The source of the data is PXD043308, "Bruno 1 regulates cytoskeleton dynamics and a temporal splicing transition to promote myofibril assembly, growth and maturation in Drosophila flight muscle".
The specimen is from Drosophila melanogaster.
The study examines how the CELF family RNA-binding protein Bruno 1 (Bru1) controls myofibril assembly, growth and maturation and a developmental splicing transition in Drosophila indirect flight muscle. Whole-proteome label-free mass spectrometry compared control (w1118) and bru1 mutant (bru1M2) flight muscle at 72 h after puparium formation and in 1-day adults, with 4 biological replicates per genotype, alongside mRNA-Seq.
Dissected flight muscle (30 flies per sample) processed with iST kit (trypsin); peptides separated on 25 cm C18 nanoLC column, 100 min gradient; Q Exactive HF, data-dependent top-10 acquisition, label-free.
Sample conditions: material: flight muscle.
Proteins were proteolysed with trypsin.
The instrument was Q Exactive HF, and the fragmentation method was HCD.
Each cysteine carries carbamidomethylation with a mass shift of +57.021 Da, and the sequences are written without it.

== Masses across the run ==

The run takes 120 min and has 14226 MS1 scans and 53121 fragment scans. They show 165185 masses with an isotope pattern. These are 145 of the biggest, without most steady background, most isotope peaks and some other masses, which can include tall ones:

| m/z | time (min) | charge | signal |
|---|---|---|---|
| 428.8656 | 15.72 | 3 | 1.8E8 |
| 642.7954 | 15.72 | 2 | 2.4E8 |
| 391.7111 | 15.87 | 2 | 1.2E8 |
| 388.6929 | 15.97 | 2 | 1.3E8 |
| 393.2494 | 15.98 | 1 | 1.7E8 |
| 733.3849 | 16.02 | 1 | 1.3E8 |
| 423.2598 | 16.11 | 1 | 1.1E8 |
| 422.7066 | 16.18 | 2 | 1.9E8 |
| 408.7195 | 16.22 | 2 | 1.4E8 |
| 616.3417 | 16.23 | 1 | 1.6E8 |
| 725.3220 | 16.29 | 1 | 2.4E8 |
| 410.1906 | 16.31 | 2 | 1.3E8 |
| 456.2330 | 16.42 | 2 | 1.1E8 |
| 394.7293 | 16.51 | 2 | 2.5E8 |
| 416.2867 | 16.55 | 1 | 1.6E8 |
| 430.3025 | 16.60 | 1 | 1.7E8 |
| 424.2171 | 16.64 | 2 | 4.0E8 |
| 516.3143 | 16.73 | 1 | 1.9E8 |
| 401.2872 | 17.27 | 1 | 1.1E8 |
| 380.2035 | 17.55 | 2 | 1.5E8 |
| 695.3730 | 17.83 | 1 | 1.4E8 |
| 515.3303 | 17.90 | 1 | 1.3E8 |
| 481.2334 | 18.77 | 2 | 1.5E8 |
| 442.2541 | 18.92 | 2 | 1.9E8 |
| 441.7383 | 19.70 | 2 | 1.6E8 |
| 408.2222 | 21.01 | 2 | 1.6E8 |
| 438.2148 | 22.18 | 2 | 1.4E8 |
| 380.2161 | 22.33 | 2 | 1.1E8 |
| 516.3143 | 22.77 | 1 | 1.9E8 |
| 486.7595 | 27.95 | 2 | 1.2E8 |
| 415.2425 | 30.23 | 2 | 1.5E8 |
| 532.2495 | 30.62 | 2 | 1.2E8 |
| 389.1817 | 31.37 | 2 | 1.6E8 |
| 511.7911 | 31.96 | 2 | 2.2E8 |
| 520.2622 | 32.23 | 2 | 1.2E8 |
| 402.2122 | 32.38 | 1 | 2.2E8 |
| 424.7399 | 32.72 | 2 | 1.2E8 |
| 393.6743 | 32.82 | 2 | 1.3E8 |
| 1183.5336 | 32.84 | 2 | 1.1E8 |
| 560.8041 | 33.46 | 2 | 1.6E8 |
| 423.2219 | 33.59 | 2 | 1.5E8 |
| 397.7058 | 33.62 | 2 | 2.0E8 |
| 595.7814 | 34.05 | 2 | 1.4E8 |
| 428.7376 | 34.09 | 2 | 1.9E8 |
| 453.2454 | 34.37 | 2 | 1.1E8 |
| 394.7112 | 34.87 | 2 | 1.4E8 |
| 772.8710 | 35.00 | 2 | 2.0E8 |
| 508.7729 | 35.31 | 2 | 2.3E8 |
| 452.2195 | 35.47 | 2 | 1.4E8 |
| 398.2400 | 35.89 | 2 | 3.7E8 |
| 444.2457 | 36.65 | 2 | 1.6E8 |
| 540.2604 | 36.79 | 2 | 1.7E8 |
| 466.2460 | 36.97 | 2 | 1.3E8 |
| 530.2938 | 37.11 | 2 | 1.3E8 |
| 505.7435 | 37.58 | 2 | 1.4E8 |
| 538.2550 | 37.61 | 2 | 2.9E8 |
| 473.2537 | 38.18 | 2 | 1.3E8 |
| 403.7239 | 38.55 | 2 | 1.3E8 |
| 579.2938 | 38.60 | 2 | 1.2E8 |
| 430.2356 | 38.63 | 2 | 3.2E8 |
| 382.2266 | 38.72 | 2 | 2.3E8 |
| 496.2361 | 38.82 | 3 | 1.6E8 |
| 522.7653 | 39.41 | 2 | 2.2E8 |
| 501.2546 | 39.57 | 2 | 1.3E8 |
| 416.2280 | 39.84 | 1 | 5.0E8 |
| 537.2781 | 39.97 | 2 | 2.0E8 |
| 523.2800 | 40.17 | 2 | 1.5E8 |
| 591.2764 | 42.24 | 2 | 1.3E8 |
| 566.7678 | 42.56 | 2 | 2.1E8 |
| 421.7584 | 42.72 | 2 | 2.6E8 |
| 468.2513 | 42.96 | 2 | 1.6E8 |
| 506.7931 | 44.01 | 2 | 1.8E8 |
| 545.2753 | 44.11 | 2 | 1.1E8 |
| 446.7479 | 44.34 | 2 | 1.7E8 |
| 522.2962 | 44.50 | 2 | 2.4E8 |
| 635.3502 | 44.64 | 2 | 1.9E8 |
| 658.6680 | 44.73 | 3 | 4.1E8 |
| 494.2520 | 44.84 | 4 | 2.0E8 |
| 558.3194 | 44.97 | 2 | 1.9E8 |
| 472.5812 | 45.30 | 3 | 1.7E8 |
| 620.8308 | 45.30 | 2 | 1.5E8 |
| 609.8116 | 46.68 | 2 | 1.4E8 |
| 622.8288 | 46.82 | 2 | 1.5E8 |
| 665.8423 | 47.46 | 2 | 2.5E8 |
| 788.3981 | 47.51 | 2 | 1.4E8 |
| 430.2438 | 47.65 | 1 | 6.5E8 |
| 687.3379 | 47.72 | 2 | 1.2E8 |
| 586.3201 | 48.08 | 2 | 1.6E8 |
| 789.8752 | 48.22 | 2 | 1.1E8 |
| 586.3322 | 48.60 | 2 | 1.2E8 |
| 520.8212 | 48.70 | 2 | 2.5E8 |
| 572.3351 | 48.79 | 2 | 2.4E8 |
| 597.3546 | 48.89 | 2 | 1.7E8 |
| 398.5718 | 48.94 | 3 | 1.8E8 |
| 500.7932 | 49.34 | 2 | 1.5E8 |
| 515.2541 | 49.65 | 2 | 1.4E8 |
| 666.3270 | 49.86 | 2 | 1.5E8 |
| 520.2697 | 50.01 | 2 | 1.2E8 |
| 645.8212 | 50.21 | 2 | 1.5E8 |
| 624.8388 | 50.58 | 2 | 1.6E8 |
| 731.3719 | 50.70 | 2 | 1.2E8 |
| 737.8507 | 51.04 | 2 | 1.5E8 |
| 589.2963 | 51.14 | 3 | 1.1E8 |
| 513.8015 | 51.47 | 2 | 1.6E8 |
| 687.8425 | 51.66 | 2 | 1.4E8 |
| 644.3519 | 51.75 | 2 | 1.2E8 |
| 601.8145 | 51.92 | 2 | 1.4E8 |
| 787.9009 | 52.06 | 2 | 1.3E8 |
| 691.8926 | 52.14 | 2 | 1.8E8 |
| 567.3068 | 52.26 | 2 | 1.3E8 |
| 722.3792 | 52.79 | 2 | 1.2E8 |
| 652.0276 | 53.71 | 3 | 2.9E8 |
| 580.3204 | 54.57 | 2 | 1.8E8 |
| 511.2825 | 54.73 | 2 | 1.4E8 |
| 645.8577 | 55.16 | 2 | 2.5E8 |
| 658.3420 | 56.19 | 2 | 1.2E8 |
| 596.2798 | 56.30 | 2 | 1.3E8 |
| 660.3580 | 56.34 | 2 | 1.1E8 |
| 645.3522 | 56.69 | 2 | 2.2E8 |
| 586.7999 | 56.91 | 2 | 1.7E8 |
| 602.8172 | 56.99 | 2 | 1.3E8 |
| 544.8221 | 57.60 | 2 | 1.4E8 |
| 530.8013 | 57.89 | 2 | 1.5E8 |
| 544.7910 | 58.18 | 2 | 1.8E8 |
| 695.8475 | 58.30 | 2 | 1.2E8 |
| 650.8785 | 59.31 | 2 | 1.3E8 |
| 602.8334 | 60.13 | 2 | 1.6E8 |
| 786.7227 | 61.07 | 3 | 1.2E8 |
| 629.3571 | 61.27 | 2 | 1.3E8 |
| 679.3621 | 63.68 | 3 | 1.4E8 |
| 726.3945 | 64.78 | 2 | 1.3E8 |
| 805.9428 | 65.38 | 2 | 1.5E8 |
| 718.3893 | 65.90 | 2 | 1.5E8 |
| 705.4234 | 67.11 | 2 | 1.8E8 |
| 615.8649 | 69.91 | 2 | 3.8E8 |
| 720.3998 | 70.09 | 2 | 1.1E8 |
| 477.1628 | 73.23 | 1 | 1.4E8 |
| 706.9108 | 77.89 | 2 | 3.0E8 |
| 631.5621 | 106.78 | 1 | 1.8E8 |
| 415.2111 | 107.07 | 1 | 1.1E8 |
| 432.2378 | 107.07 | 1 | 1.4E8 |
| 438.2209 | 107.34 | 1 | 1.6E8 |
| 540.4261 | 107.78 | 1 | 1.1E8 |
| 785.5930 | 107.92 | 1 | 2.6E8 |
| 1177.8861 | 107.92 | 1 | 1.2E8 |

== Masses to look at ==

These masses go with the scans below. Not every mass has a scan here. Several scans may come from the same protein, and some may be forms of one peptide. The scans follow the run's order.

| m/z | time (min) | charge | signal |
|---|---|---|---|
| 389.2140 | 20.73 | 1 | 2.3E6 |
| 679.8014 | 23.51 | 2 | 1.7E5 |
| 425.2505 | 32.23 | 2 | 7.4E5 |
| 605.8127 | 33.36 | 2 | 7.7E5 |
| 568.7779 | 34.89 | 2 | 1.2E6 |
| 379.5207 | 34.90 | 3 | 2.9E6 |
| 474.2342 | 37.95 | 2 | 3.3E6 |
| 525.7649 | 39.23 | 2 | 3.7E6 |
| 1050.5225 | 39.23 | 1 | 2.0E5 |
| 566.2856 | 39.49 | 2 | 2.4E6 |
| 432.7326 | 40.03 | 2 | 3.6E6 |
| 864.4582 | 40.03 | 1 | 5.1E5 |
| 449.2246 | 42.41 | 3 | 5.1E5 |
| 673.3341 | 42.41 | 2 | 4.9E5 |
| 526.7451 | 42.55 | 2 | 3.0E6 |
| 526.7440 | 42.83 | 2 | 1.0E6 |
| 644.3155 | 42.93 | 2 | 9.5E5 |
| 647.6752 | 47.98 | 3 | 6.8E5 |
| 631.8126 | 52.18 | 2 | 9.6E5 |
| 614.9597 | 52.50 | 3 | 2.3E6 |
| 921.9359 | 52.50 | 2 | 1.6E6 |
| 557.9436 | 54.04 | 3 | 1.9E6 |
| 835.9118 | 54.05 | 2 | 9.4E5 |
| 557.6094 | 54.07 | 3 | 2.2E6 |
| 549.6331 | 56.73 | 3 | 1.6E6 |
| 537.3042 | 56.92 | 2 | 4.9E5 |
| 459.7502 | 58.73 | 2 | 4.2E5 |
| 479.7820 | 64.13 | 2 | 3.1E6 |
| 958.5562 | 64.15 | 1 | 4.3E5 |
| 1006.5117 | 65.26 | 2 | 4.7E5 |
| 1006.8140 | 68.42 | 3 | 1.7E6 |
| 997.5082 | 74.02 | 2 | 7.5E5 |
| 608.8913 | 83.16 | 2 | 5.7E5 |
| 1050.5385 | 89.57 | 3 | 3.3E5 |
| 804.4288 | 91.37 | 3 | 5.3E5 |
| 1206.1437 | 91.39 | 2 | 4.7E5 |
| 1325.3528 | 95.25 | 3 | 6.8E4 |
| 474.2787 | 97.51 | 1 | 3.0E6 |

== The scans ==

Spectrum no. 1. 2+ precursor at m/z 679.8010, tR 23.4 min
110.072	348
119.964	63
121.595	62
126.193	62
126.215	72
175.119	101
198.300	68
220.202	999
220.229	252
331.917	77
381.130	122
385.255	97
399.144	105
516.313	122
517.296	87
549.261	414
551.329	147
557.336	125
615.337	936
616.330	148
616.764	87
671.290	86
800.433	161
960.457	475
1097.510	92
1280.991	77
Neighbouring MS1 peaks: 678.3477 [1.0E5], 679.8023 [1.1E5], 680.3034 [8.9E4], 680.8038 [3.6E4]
Peptide call: CTHCNEATPIR - 0.99
Peak labels: 110.072 imm(H), 175.119 y1, 381.130 b3-H2O, 385.255 y3, 399.144 b3, 549.261 y9 2+, 557.336 y5, 671.290 p-NH3 2+, 800.433 y7, 960.457 y8, 1097.510 y9

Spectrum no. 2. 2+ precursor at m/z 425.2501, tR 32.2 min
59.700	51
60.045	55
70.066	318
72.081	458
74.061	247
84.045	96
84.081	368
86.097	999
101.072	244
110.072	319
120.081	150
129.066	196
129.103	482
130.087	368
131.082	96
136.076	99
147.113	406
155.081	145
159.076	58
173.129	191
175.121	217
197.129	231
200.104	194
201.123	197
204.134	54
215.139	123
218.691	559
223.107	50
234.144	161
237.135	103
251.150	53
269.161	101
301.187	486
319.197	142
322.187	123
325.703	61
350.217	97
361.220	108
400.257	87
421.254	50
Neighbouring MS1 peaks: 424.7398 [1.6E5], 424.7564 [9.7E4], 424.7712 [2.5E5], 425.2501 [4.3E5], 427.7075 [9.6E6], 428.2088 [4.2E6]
Peptide call: GAALHVPGK - 0.99
Peak labels: 70.066 imm(P), 72.081 imm(V), 84.081 imm(K-NH3), 86.097 imm(L/I), 101.072 a2, 110.072 imm(H), 129.066 b2, 129.103 y1-H2O, 130.087 y1-NH3, 147.113 y1, 155.081 int. PG, 197.129 int. VP, 200.104 b3, 204.134 y2, 237.135 int. HV, 251.150 int. LH, 269.161 y5 2+, 301.187 y3, 322.187 int. ALH, 325.703 y6 2+, 350.217 int. LHV, 361.220 y7 2+, 400.257 y4, 421.254 int. ALHV

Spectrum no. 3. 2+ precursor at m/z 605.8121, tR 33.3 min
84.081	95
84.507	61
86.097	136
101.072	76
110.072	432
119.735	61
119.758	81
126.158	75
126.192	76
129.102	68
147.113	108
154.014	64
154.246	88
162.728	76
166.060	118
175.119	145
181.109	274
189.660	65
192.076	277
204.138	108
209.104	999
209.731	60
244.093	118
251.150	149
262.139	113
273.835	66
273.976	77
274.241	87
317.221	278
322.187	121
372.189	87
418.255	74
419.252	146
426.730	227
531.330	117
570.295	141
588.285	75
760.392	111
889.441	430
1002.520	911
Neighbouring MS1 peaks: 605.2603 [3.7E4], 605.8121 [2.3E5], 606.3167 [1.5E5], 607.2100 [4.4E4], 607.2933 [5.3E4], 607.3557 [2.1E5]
Peptide call: AHLENDAIATR - 0.99
Peak labels: 86.097 imm(L/I), 110.072 imm(H), 175.119 y1, 181.109 a2, 209.104 b2, 244.093 int. EN, 251.150 int. HL, 322.187 b3, 372.189 y7-NH3 2+, 531.330 y5, 570.295 y10 2+, 760.392 y7, 889.441 y8, 1002.520 y9

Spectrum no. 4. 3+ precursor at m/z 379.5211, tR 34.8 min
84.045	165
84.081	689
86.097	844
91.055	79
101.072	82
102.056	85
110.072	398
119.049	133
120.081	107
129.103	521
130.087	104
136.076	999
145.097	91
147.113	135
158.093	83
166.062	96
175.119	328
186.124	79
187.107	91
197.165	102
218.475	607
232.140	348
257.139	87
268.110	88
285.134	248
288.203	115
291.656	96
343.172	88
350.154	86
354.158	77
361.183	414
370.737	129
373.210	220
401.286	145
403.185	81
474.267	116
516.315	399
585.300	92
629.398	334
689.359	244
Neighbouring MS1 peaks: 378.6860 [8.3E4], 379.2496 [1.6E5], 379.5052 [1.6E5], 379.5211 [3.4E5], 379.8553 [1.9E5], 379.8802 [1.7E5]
Peptide call: YFHSQIEGR - 0.99
Peak labels: 84.045 imm(E-H2O), 86.097 imm(L/I), 101.072 imm(Q), 102.056 imm(E), 110.072 imm(H), 120.081 imm(F), 136.076 imm(Y), 158.093 y1-NH3, 175.119 y1, 232.140 y2, 257.139 int. FH-CO, 285.134 int. FH, 343.172 y3-H2O, 361.183 y3, 474.267 y4, 585.300 y5-NH3, 689.359 y6

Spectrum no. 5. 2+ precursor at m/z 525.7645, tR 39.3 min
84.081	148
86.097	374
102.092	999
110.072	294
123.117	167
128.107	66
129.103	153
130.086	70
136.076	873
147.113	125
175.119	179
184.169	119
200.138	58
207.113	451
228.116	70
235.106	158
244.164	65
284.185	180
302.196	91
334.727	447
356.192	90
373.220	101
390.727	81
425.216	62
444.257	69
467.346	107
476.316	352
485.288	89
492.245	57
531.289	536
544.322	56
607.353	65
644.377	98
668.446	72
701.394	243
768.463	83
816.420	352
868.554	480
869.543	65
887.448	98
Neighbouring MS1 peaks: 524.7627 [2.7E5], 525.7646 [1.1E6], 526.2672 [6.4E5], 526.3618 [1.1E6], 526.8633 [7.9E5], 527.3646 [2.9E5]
Peptide call: YADGISAPTR - 0.99
Peak labels: 86.097 imm(L/I), 136.076 imm(Y), 175.119 y1, 207.113 a2, 235.106 b2, 356.192 y3-NH3, 373.220 y3, 444.257 y4, 531.289 y5, 644.377 y6, 701.394 y7, 816.420 y8

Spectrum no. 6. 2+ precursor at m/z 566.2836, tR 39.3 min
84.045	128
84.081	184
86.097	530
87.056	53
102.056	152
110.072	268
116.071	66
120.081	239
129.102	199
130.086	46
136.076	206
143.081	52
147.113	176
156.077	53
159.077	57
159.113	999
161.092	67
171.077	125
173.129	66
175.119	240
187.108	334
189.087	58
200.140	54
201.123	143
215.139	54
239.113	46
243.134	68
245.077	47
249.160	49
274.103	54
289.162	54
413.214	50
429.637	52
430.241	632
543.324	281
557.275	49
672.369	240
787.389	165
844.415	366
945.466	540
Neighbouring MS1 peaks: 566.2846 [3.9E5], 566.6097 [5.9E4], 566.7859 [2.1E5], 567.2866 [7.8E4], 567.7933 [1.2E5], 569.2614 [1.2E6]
Peptide call: SVTGDELPSAR - 0.99
Peak labels: 84.045 imm(E-H2O), 86.097 imm(L/I), 102.056 imm(E), 159.077 int. TG, 159.113 a2, 173.129 int. VT-CO, 175.119 y1, 187.108 b2, 201.123 int. VT, 215.139 int. EL-CO, 243.134 int. EL, 245.077 int. DE, 274.103 int. TGD, 413.214 y4-NH3, 430.241 y4, 543.324 y5, 557.275 p-H2O 2+, 672.369 y6, 787.389 y7, 844.415 y8, 945.466 y9

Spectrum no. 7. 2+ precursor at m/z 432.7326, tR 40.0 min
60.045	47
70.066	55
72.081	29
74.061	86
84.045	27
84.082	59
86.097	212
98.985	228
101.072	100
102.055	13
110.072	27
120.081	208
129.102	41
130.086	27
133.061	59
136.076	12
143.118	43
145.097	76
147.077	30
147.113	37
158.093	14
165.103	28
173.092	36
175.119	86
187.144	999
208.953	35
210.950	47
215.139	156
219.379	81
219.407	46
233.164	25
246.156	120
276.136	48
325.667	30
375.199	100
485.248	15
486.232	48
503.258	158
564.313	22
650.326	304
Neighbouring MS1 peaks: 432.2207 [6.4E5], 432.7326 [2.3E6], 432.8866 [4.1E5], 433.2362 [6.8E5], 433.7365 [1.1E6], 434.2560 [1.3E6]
Peptide call: TLFQEAR - 0.99
Peak labels: 74.061 a1, 84.045 imm(E-H2O), 86.097 imm(L/I), 101.072 imm(Q), 102.055 imm(E), 120.081 imm(F), 158.093 y1-NH3, 175.119 y1, 187.144 a2, 215.139 b2, 246.156 y2, 276.136 int. FQ, 325.667 y5 2+, 375.199 y3, 485.248 y4-H2O, 486.232 y4-NH3, 503.258 y4, 650.326 y5

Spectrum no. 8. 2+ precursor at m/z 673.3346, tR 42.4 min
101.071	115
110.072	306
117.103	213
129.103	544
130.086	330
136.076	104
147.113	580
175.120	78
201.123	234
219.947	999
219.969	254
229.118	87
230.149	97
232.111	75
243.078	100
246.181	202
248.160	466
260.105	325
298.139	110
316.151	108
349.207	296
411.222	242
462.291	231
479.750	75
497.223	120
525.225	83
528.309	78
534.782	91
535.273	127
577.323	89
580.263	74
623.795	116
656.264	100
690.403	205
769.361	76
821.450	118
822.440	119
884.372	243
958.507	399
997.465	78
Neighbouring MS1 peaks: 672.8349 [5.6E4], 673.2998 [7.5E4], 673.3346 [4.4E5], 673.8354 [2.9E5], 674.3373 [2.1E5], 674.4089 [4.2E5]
Peptide call: VCQHMIDITTK - 0.99
Peak labels: 101.071 imm(Q), 110.072 imm(H), 129.103 y1-H2O, 130.086 y1-NH3, 147.113 y1, 201.123 int. ID-CO, 229.118 int. ID, 230.149 y2-H2O, 232.111 a2, 248.160 y2, 260.105 b2, 349.207 y3, 411.222 y7 2+, 462.291 y4, 479.750 y8 2+, 525.225 b4, 534.782 y9-H2O 2+, 535.273 y9-NH3 2+, 577.323 y5, 623.795 y10 2+, 656.264 b5, 690.403 y6, 769.361 b6, 821.450 y7, 884.372 b7, 958.507 y8, 997.465 b8

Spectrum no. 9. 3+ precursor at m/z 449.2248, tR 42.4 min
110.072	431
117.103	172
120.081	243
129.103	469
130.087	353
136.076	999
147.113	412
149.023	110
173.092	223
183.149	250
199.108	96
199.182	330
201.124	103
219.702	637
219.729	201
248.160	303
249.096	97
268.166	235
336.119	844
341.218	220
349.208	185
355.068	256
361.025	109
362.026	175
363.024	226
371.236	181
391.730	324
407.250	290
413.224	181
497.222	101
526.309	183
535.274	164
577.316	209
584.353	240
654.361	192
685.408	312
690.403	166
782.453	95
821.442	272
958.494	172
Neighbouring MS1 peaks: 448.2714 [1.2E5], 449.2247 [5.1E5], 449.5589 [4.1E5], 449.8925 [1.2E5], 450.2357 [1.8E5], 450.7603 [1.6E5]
Same neutral mass as scan 8, at another charge and at about the same time. Shared peaks include scan 8's y1, y2, y3, y5, y6, y7 and y8.
Peptide call: VCQHMIDITTK - 0.99
Peak labels: 110.072 imm(H), 129.103 y1-H2O, 130.087 y1-NH3, 147.113 y1, 248.160 y2, 349.208 y3, 535.274 y9-NH3 2+, 577.316 y5, 690.403 y6, 821.442 y7, 958.494 y8

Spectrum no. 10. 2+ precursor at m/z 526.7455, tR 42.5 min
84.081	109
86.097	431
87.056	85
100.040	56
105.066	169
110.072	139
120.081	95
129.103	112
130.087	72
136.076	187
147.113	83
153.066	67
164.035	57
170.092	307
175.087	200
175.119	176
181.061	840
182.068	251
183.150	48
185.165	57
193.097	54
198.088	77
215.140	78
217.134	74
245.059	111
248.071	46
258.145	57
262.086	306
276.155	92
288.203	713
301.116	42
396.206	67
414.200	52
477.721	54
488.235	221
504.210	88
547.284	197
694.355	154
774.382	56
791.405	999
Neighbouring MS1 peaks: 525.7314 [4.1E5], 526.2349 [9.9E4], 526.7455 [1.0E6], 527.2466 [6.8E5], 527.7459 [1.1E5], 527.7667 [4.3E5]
Peptide call: NM(+15.99)PFGSDLR - 0.99
Peak labels: 86.097 imm(L/I), 87.056 a1, 120.081 imm(F), 175.119 y1, 198.088 b2-CH4SO, 245.059 b2-NH3, 262.086 b2, 288.203 y2, 396.206 y7 2+, 504.210 int. PFGSD, 547.284 y5, 694.355 y6, 774.382 y7-NH3, 791.405 y7

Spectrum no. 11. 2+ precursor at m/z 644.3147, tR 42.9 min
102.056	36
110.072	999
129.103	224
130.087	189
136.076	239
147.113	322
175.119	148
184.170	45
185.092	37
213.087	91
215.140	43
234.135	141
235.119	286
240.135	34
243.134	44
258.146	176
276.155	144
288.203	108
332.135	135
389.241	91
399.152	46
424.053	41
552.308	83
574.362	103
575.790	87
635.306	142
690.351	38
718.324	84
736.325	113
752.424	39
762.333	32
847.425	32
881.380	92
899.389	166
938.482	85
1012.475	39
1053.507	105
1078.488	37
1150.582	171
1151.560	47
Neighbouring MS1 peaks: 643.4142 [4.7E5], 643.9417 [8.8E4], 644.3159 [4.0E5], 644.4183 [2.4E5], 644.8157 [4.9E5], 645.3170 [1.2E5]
Peptide call: HPDADSLYLEK - 0.99
Peak labels: 102.056 imm(E), 110.072 imm(H), 129.103 y1-H2O, 130.087 y1-NH3, 136.076 imm(Y), 147.113 y1, 185.092 int. PD-CO, 213.087 int. PD, 215.140 int. LE-CO, 235.119 b2, 243.134 int. LE, 258.146 y2-H2O, 276.155 y2, 332.135 b3-H2O, 389.241 y3, 399.152 int. PDAD, 552.308 y4, 575.790 y10 2+, 635.306 p-H2O 2+, 718.324 b7-H2O, 736.325 b7, 752.424 y6, 881.380 b8-H2O, 899.389 b8, 938.482 y8, 1012.475 b9, 1053.507 y9, 1150.582 y10

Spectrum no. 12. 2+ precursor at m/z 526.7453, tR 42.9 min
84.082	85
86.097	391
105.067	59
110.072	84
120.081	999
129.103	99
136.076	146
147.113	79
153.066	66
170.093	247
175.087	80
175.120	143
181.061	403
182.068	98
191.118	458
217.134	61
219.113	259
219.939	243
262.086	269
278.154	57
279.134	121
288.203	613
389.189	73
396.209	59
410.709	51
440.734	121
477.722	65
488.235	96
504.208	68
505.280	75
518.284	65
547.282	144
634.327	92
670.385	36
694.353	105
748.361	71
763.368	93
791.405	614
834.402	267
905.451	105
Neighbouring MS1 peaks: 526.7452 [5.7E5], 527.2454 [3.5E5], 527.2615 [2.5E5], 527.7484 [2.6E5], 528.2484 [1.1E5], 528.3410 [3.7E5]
Same precursor as scan 10 and at about the same time. Shared peaks include that scan's b2, y1, y2, y5, y6, y7 and y7 2+.
Peptide call: NM(+15.99)PFGSDLR - 0.99
Peak labels: 86.097 imm(L/I), 120.081 imm(F), 175.120 y1, 262.086 b2, 288.203 y2, 396.209 y7 2+, 504.208 int. PFGSD, 547.282 y5, 694.353 y6, 791.405 y7
Likely interfering peptide: FAAEEVQMK (2+, m/z 526.76): 147.113 y1, 219.113 b2, 278.154 y2, 505.280 y4, 634.327 y5, 763.368 y6, 834.402 y7

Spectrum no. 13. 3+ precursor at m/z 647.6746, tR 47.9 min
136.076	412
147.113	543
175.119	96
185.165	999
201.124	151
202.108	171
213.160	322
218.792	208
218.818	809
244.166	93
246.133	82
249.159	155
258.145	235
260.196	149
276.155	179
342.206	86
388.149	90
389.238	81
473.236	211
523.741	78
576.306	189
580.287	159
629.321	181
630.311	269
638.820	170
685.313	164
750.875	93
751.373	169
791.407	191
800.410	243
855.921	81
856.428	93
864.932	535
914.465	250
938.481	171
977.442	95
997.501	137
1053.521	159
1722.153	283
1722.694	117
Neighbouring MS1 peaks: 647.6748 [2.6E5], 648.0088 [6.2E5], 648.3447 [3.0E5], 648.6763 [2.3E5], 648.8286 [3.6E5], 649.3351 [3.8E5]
Against scan 11, the neutral mass is about 653.39 Da heavier. Recurring here: scan 11's y1, y2, y3, y8 and y9.
Peptide call: IVEVGRHPDADSLYLEK - 0.99
Peak labels: 136.076 imm(Y), 147.113 y1, 185.165 a2, 201.124 int. SL, 213.160 b2, 258.145 y2-H2O, 276.155 y2, 342.206 b3, 389.238 y3, 630.311 b12-NH3 2+, 638.820 b12 2+, 750.875 y13 2+, 791.407 y14-H2O 2+, 800.410 y14 2+, 855.921 y15-H2O 2+, 856.428 y15-NH3 2+, 864.932 y15 2+, 914.465 y16 2+, 938.481 y8, 1053.521 y9

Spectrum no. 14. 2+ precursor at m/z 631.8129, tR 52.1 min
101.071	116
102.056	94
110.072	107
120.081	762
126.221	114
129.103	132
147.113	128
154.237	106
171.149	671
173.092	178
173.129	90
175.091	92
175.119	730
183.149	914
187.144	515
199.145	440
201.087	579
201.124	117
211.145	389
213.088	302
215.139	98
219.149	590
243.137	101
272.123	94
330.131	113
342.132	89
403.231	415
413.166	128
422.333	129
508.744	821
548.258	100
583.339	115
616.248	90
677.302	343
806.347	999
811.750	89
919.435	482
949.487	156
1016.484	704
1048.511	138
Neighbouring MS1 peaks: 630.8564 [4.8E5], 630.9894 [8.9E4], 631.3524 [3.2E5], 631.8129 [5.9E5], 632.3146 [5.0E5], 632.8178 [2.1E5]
Peptide call: FVPLEEMQNR - 0.99
Peak labels: 101.071 imm(Q), 102.056 imm(E), 120.081 imm(F), 175.119 y1, 183.149 int. PL-CO, 211.145 int. PL, 219.149 a2, 508.744 y8 2+, 548.258 y4, 677.302 y5, 806.347 y6, 919.435 y7, 1016.484 y8

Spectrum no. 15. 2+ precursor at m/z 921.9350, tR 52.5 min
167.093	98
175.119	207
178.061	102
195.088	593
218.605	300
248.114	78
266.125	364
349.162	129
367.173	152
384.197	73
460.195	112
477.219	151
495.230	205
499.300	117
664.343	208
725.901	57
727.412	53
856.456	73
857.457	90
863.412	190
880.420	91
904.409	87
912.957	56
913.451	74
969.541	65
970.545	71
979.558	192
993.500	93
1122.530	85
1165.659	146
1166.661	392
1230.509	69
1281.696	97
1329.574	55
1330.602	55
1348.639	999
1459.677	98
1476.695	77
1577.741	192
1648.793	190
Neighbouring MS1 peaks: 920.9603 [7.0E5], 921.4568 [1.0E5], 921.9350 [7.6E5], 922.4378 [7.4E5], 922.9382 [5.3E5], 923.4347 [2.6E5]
Peptide call: GHATQPEELTDINFDR - 0.99
Peak labels: 167.093 a2, 175.119 y1, 195.088 b2, 248.114 b3-H2O, 266.125 b3, 349.162 b4-H2O, 367.173 b4, 477.219 b5-H2O, 495.230 b5, 664.343 y5, 880.420 y7, 993.500 y8, 1348.639 y11, 1459.677 y12-NH3, 1476.695 y12, 1577.741 y13, 1648.793 y14
Likely interfering peptide: AGTNDTDPVIEVEPAGVR (2+, m/z 920.46): 499.300 y5, 727.412 y7, 856.456 y8, 969.541 y9, 1165.659 y11

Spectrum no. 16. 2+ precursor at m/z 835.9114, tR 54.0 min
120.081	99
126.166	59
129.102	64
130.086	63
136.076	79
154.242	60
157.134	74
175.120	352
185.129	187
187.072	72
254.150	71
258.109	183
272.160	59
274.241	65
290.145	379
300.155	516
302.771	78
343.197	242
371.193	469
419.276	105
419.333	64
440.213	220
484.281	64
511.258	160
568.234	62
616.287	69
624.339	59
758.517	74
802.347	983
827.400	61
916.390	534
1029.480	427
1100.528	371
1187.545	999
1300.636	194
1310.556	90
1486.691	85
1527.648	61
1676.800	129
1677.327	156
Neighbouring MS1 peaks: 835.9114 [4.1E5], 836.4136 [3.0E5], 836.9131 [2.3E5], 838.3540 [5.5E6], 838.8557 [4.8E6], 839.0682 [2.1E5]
Peptide call: IADALSALNPHYDDR - 0.99
Peak labels: 136.076 imm(Y), 157.134 a2, 175.120 y1, 185.129 b2, 187.072 int. AD, 258.109 int. ADA, 272.160 a3, 290.145 y2, 300.155 b3, 343.197 a4, 371.193 b4, 484.281 b5, 568.234 y4, 624.339 b7-H2O, 802.347 y6, 827.400 p-NH3 2+, 916.390 y7, 1029.480 y8, 1100.528 y9, 1187.545 y10, 1300.636 y11, 1486.691 y13

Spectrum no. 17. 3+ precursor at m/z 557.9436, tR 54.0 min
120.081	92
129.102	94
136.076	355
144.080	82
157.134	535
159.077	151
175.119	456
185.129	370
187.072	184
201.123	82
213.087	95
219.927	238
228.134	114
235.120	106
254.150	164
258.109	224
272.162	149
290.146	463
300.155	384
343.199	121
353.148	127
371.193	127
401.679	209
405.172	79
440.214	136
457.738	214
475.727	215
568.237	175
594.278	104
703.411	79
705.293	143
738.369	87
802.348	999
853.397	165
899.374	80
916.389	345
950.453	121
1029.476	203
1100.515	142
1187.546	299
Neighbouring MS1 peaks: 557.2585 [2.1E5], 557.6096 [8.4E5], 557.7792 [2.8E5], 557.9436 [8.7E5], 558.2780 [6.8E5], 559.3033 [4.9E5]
Peptide call: IADALSALNPHYDDR via the M+1 peak - 0.99
Peak labels: 136.076 imm(Y), 157.134 a2, 159.077 int. SA, 175.119 y1, 185.129 b2, 187.072 int. AD, 201.123 int. LS, 228.134 int. LN, 235.120 int. PH, 258.109 int. ADA, 272.162 a3, 290.146 y2, 300.155 b3, 343.199 a4, 353.148 y5 2+, 371.193 b4, 401.679 y6 2+, 405.172 y3, 568.237 y4, 594.278 y10 2+, 705.293 y5, 802.348 y6, 916.389 y7, 1029.476 y8, 1100.515 y9, 1187.546 y10

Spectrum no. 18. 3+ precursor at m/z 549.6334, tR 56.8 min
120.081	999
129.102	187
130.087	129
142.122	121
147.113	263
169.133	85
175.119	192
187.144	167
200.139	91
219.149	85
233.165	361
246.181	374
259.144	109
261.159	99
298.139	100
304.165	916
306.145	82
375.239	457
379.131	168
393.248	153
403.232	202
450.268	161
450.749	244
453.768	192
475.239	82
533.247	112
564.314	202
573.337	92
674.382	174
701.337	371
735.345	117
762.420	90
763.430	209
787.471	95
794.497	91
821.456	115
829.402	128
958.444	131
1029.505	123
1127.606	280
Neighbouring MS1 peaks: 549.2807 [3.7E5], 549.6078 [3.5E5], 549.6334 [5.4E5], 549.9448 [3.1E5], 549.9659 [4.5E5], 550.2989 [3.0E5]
Peptide call: LTGFTPDQLEELRK - 0.90
Peak labels: 120.081 imm(F), 129.102 y1-H2O, 130.087 y1-NH3, 147.113 y1, 187.144 a2, 200.139 y3-NH3 2+, 306.145 int. TGF, 674.382 y5, 787.471 y6, 1127.606 y9

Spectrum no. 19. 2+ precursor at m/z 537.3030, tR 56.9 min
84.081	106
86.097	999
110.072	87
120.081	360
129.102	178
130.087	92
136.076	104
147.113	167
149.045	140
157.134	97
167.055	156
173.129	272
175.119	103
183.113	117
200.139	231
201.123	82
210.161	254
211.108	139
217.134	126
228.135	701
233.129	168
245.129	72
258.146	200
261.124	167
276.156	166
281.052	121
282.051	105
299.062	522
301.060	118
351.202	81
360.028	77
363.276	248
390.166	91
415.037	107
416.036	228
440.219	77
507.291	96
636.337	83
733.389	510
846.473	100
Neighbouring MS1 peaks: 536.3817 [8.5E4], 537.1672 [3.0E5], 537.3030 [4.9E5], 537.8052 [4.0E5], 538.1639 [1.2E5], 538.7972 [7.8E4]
Peptide call: LNLPEGVGFK - 0.99
Peak labels: 84.081 imm(K-NH3), 86.097 imm(L/I), 120.081 imm(F), 129.102 y1-H2O, 130.087 y1-NH3, 147.113 y1, 200.139 a2, 211.108 b2-NH3, 228.135 b2, 351.202 y3, 507.291 y5, 636.337 y6, 733.389 y7, 846.473 y8

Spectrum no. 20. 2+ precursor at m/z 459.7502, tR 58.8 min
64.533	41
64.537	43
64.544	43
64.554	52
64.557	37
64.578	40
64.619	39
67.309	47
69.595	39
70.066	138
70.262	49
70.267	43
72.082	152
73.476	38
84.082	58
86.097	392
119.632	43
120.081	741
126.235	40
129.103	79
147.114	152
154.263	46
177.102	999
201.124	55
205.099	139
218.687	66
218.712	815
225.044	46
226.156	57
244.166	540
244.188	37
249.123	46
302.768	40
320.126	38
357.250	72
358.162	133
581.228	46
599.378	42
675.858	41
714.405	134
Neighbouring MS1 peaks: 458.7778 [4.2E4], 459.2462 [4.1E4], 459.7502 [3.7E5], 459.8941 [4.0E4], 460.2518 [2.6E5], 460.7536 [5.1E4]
Peptide call: GFDLELPK - 0.99
Peak labels: 70.066 imm(P), 84.082 imm(K-NH3), 86.097 imm(L/I), 120.081 imm(F), 129.103 y1-H2O, 147.114 y1, 177.102 a2, 205.099 b2, 226.156 y2-H2O, 244.166 y2, 320.126 b3, 357.250 y3, 358.162 int. DLE, 599.378 y5, 714.405 y6

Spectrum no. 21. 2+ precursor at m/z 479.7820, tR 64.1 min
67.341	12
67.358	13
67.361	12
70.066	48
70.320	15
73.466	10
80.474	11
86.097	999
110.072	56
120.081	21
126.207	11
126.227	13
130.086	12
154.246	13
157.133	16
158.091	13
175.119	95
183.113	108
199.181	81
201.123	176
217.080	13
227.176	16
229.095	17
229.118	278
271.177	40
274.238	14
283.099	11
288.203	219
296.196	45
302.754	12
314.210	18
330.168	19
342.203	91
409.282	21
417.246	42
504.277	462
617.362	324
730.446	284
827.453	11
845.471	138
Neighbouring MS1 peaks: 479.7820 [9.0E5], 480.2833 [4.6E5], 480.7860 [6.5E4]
Peptide call: LDLLSELR - 0.99
Peak labels: 86.097 imm(L/I), 158.091 y1-NH3, 175.119 y1, 199.181 int. LL-CO, 201.123 a2, 217.080 int. SE, 227.176 int. LL, 229.118 b2, 271.177 y2-NH3, 288.203 y2, 314.210 a3, 330.168 int. LSE, 342.203 b3, 417.246 y3, 504.277 y4, 617.362 y5, 730.446 y6, 845.471 y7

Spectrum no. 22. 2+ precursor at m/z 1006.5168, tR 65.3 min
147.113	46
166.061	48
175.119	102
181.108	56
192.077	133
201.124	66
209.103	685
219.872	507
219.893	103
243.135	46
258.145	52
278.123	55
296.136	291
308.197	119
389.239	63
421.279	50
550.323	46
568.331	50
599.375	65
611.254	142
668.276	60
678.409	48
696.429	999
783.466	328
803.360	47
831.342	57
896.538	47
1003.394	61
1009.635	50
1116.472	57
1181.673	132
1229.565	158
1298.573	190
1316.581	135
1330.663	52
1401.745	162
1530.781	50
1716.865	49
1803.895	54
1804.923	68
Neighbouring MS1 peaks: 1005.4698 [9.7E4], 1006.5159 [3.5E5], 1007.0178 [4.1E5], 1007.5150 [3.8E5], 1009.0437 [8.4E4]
Peptide call: AHSWEGYGDLISPPILEK - 0.90
Peak labels: 147.113 y1, 181.108 a2, 201.124 int. IS, 209.103 b2, 243.135 int. LE, 258.145 y2-H2O, 278.123 b3-H2O, 296.136 b3, 308.197 int. PPI, 389.239 y3, 421.279 int. PPIL, 550.323 int. PPILE, 599.375 y5, 611.254 b5, 668.276 b6, 678.409 y6-H2O, 696.429 y6, 783.466 y7, 831.342 b7, 896.538 y8, 1003.394 b9, 1009.635 y9, 1116.472 b10, 1181.673 y11, 1229.565 b11, 1298.573 b12-H2O, 1316.581 b12, 1401.745 y13, 1530.781 y14, 1716.865 y15, 1803.895 y16

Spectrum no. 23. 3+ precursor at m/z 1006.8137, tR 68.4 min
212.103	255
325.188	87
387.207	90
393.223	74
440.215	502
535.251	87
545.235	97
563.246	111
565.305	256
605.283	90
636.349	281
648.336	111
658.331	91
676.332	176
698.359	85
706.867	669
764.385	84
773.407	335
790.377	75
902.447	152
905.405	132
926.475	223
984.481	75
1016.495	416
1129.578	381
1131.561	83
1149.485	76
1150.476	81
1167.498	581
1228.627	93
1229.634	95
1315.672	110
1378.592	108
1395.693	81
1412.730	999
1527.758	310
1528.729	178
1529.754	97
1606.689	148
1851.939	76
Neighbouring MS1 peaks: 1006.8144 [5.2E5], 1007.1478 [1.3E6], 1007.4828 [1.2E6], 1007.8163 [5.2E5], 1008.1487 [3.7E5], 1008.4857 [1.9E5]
Peptide call: APSGSYINDFDPNIDPSVLNEHATAAFR - 0.98
Peak labels: 212.103 int. PN, 325.188 int. PNI, 387.207 y7 2+, 393.223 y3, 440.215 int. DPNI, 535.251 a6, 545.235 b6-H2O, 563.246 b6, 565.305 y5, 636.349 y6, 648.336 a7, 658.331 y12 2+, 676.332 b7, 698.359 y13-NH3 2+, 706.867 y13 2+, 764.385 y14 2+, 773.407 y7, 790.377 b8, 902.447 y8, 905.405 b9, 926.475 y17 2+, 1016.495 y9, 1129.578 y10, 1149.485 b11-H2O, 1150.476 b11-NH3, 1167.498 b11, 1228.627 y11, 1229.634 y11 isotope, 1315.672 y12, 1378.592 b13, 1395.693 y13-NH3, 1412.730 y13, 1527.758 y14, 1606.689 b15, 1851.939 y17

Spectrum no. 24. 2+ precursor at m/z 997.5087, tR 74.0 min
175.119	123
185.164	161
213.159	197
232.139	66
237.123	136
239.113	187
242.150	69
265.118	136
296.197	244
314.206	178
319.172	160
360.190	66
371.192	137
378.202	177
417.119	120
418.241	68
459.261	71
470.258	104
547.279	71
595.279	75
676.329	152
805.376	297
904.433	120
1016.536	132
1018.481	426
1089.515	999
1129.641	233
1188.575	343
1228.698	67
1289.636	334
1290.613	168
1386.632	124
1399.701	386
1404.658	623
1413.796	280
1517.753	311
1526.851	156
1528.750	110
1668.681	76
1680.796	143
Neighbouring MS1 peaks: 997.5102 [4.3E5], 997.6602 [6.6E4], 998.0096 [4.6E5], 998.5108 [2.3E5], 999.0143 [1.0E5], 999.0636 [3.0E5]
Peptide call: VLTYLDTVANVEEEVSGR - 0.99
Peak labels: 175.119 y1, 185.164 a2, 213.159 b2, 232.139 y2, 237.123 int. TY-CO, 265.118 int. TY, 296.197 b3-H2O, 314.206 b3, 319.172 y3, 360.190 int. LTY-H2O, 378.202 int. LTY, 418.241 y4, 459.261 b4-H2O, 547.279 y5, 676.329 y6, 805.376 y7, 904.433 y8, 1018.481 y9, 1089.515 y10, 1188.575 y11, 1289.636 y12, 1386.632 y13-H2O, 1404.658 y13, 1517.753 y14, 1680.796 y15

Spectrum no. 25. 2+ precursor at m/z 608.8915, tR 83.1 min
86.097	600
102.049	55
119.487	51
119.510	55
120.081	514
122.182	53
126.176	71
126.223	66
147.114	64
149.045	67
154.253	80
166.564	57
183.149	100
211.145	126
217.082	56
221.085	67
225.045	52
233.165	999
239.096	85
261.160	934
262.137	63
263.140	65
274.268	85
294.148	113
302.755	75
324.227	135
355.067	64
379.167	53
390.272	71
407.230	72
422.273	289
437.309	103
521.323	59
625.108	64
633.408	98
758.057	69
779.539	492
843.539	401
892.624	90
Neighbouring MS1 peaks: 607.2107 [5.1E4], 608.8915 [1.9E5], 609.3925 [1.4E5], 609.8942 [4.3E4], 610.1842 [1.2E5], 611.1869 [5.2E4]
Peptide call: LFLPLLLLM(+15.99)K - 0.99
Peak labels: 86.097 imm(L/I), 120.081 imm(F), 147.114 y1, 183.149 int. LP-CO, 211.145 int. LP, 233.165 a2, 261.160 b2, 294.148 y2, 324.227 int. LPL, 390.272 y7-CH4SO 2+, 407.230 y3, 422.273 y7 2+, 437.309 int. LPLL, 633.408 y5, 779.539 y7-CH4SO, 843.539 y7, 892.624 y8-CH4SO

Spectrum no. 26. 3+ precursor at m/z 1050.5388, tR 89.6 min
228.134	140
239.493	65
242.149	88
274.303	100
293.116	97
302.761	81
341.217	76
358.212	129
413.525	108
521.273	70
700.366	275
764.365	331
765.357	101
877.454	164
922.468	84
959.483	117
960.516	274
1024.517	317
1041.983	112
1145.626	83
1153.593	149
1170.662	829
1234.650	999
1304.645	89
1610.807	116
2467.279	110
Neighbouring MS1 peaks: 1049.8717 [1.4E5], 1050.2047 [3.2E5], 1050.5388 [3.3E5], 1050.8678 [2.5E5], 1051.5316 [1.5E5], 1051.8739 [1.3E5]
Peptide call: INIAQYQQISYYEWLPIFLGGENM(+15.99)LK via the M+2 peak - 0.90
Peak labels: 228.134 b2, 242.149 int. QI, 293.116 int. YE, 341.217 b3, 358.212 int. PIF, 521.273 y4, 700.366 y7-CH4SO, 764.365 y7, 877.454 y8, 959.483 b8, 960.516 y9-CH4SO, 1024.517 y9, 1234.650 y11, 1304.645 y21 2+

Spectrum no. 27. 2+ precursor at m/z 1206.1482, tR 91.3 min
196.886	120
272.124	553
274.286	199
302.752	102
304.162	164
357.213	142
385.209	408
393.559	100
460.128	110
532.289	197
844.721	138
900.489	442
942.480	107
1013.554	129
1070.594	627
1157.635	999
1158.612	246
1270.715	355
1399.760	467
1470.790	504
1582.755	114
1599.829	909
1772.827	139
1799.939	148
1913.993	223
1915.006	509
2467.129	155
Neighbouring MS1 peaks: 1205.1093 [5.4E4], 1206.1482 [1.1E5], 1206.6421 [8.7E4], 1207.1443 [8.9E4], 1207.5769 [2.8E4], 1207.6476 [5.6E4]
Peptide call: AEALINSIEAEISGIQQQLVER - 0.99
Peak labels: 272.124 b3, 304.162 y2, 357.213 a4, 385.209 b4, 900.489 y7, 1070.594 y9, 1157.635 y10, 1270.715 y11, 1399.760 y12, 1470.790 y13, 1599.829 y14, 1799.939 y16, 1913.993 y17

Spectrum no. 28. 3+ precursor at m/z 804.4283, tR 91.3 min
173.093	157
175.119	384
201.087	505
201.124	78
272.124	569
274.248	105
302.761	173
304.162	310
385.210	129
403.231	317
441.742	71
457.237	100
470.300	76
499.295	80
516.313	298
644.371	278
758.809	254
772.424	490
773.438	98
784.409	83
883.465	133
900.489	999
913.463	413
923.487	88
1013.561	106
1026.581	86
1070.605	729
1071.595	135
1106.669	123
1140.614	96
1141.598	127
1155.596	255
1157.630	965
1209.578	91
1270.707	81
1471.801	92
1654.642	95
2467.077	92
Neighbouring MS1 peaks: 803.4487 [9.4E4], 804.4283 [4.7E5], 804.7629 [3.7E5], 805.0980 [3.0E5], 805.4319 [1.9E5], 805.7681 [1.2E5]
The same neutral mass as scan 27, at another charge and at about the same time. Recurring here: that scan's b3, b4, y2, y7, y9, y10 and y11.
Peptide call: AEALINSIEAEISGIQQQLVER - 0.99
Peak labels: 173.093 a2, 175.119 y1, 201.087 b2, 201.124 int. SI, 272.124 b3, 304.162 y2, 385.210 b4, 403.231 y3, 441.742 y7-H2O 2+, 499.295 y4-NH3, 516.313 y4, 644.371 y5, 772.424 y6, 883.465 y7-NH3, 900.489 y7, 923.487 b9-H2O, 1013.561 y8, 1070.605 y9, 1140.614 y10-NH3, 1157.630 y10, 1270.707 y11

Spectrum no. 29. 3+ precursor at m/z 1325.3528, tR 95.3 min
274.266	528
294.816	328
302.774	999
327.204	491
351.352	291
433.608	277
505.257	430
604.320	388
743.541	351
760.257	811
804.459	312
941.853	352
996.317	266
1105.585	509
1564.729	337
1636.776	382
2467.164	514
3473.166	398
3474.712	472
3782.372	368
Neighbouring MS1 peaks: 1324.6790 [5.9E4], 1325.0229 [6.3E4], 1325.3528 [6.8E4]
Peptide call: NLVLVDELPSFAPIITSQVADLAN(+0.98)EDTPQLYVLCGR via the M+2 peak - 0.50
Peak labels: 327.204 b3, 505.257 y4, 604.320 y5, 1105.585 y9, 1636.776 y14

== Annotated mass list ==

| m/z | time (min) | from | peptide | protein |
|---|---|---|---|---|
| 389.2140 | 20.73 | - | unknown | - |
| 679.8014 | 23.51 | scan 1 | CTHCNEATPIR | Phosphatidylinositol-4,5-bisphosphate 4-phosphatase (Q9VT69) |
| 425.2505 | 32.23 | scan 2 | GAALHVPGK | AIMP1 |
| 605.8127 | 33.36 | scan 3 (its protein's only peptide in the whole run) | AHLENDAIATR | wol (rests on one peptide) |
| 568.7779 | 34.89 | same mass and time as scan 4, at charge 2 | YFHSQIEGR | Pxd |
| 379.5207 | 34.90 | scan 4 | YFHSQIEGR | Pxd |
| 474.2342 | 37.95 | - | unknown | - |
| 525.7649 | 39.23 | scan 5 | YADGISAPTR | Pxd |
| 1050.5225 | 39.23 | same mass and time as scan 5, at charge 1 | YADGISAPTR | Pxd |
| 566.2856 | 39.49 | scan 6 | SVTGDELPSAR | Pxd |
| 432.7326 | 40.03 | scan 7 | TLFQEAR | Pxd (or a close relative) |
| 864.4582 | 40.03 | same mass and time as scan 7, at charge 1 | TLFQEAR | Pxd (or a close relative) |
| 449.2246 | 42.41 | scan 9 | VCQHMIDITTK | Phosphatidylinositol-4,5-bisphosphate 4-phosphatase (Q9VT69) |
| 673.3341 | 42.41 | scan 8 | VCQHMIDITTK | Phosphatidylinositol-4,5-bisphosphate 4-phosphatase (Q9VT69) |
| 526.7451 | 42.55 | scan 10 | NM(+15.99)PFGSDLR | Pxd |
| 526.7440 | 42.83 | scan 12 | NM(+15.99)PFGSDLR | Pxd |
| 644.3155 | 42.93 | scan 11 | HPDADSLYLEK | AIMP1 |
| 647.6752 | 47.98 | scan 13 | IVEVGRHPDADSLYLEK | AIMP1 |
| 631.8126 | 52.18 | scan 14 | FVPLEEMQNR | AIMP1 |
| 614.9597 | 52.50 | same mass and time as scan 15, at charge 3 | GHATQPEELTDINFDR | Pxd |
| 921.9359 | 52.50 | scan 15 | GHATQPEELTDINFDR | Pxd |
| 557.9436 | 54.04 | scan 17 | IADALSALNPHYDDR via the M+1 peak | Pxd |
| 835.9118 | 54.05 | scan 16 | IADALSALNPHYDDR | Pxd |
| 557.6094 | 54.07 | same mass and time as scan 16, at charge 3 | IADALSALNPHYDDR | Pxd |
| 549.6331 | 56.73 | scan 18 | LTGFTPDQLEELRK | Pxd |
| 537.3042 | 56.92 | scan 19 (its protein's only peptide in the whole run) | LNLPEGVGFK | Phm (rests on one peptide) |
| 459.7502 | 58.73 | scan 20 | GFDLELPK | Osi20 |
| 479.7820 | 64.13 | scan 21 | LDLLSELR | Pxd |
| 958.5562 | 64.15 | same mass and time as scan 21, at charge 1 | LDLLSELR | Pxd |
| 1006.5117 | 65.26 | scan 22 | AHSWEGYGDLISPPILEK | Pxd |
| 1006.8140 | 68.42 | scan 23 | APSGSYINDFDPNIDPSVLNEHATAAFR | Pxd |
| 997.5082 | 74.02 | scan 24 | VLTYLDTVANVEEEVSGR | Osi20 |
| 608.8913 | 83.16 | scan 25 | LFLPLLLLM(+15.99)K | Osi20 |
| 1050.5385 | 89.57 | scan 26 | INIAQYQQISYYEWLPIFLGGENM(+15.99)LK via the M+2 peak | Pxd |
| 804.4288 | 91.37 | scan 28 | AEALINSIEAEISGIQQQLVER | AIMP1 |
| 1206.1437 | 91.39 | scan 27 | AEALINSIEAEISGIQQQLVER | AIMP1 |
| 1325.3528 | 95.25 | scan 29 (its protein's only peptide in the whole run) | NLVLVDELPSFAPIITSQVADLAN(+0.98)EDTPQLYVLCGR via the M+2 peak (uncertain) | Sf3b3, if the peptide is right (rests on one peptide) |
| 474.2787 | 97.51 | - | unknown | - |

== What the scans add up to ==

- Scans 1, 8 and 9: 2 peptides of Phosphatidylinositol-4,5-bisphosphate 4-phosphatase (Dmel\CG6707, Q9VT69). These scans cover residues 78-88 and 96-106 of its 266 residues.
- Scans 2, 11, 13, 14, 27 and 28: 5 peptides of AaRS-interacting multifunctional protein 1 (AIMP1, A1Z7K8). These scans cover residues 43-64, 173-189, 207-216 and 301-309 of its 323 residues.
- Scans 4, 5, 6, 7, 10, 12, 15, 16, 17, 18, 21, 22, 23 and 26: 12 peptides of Peroxidase (Pxd, Q01603). These scans cover residues 135-155, 352-373, 375-400, 407-451, 481-496, 506-514, 541-558 and 615-628 of its 690 residues. 1 of the peptides could also come from a close relative.
- Scans 20, 24 and 25: 3 peptides of Osiris 20 (Osi20, Q9VI07). These scans cover residues 63-80, 125-132 and 145-154 of its 280 residues.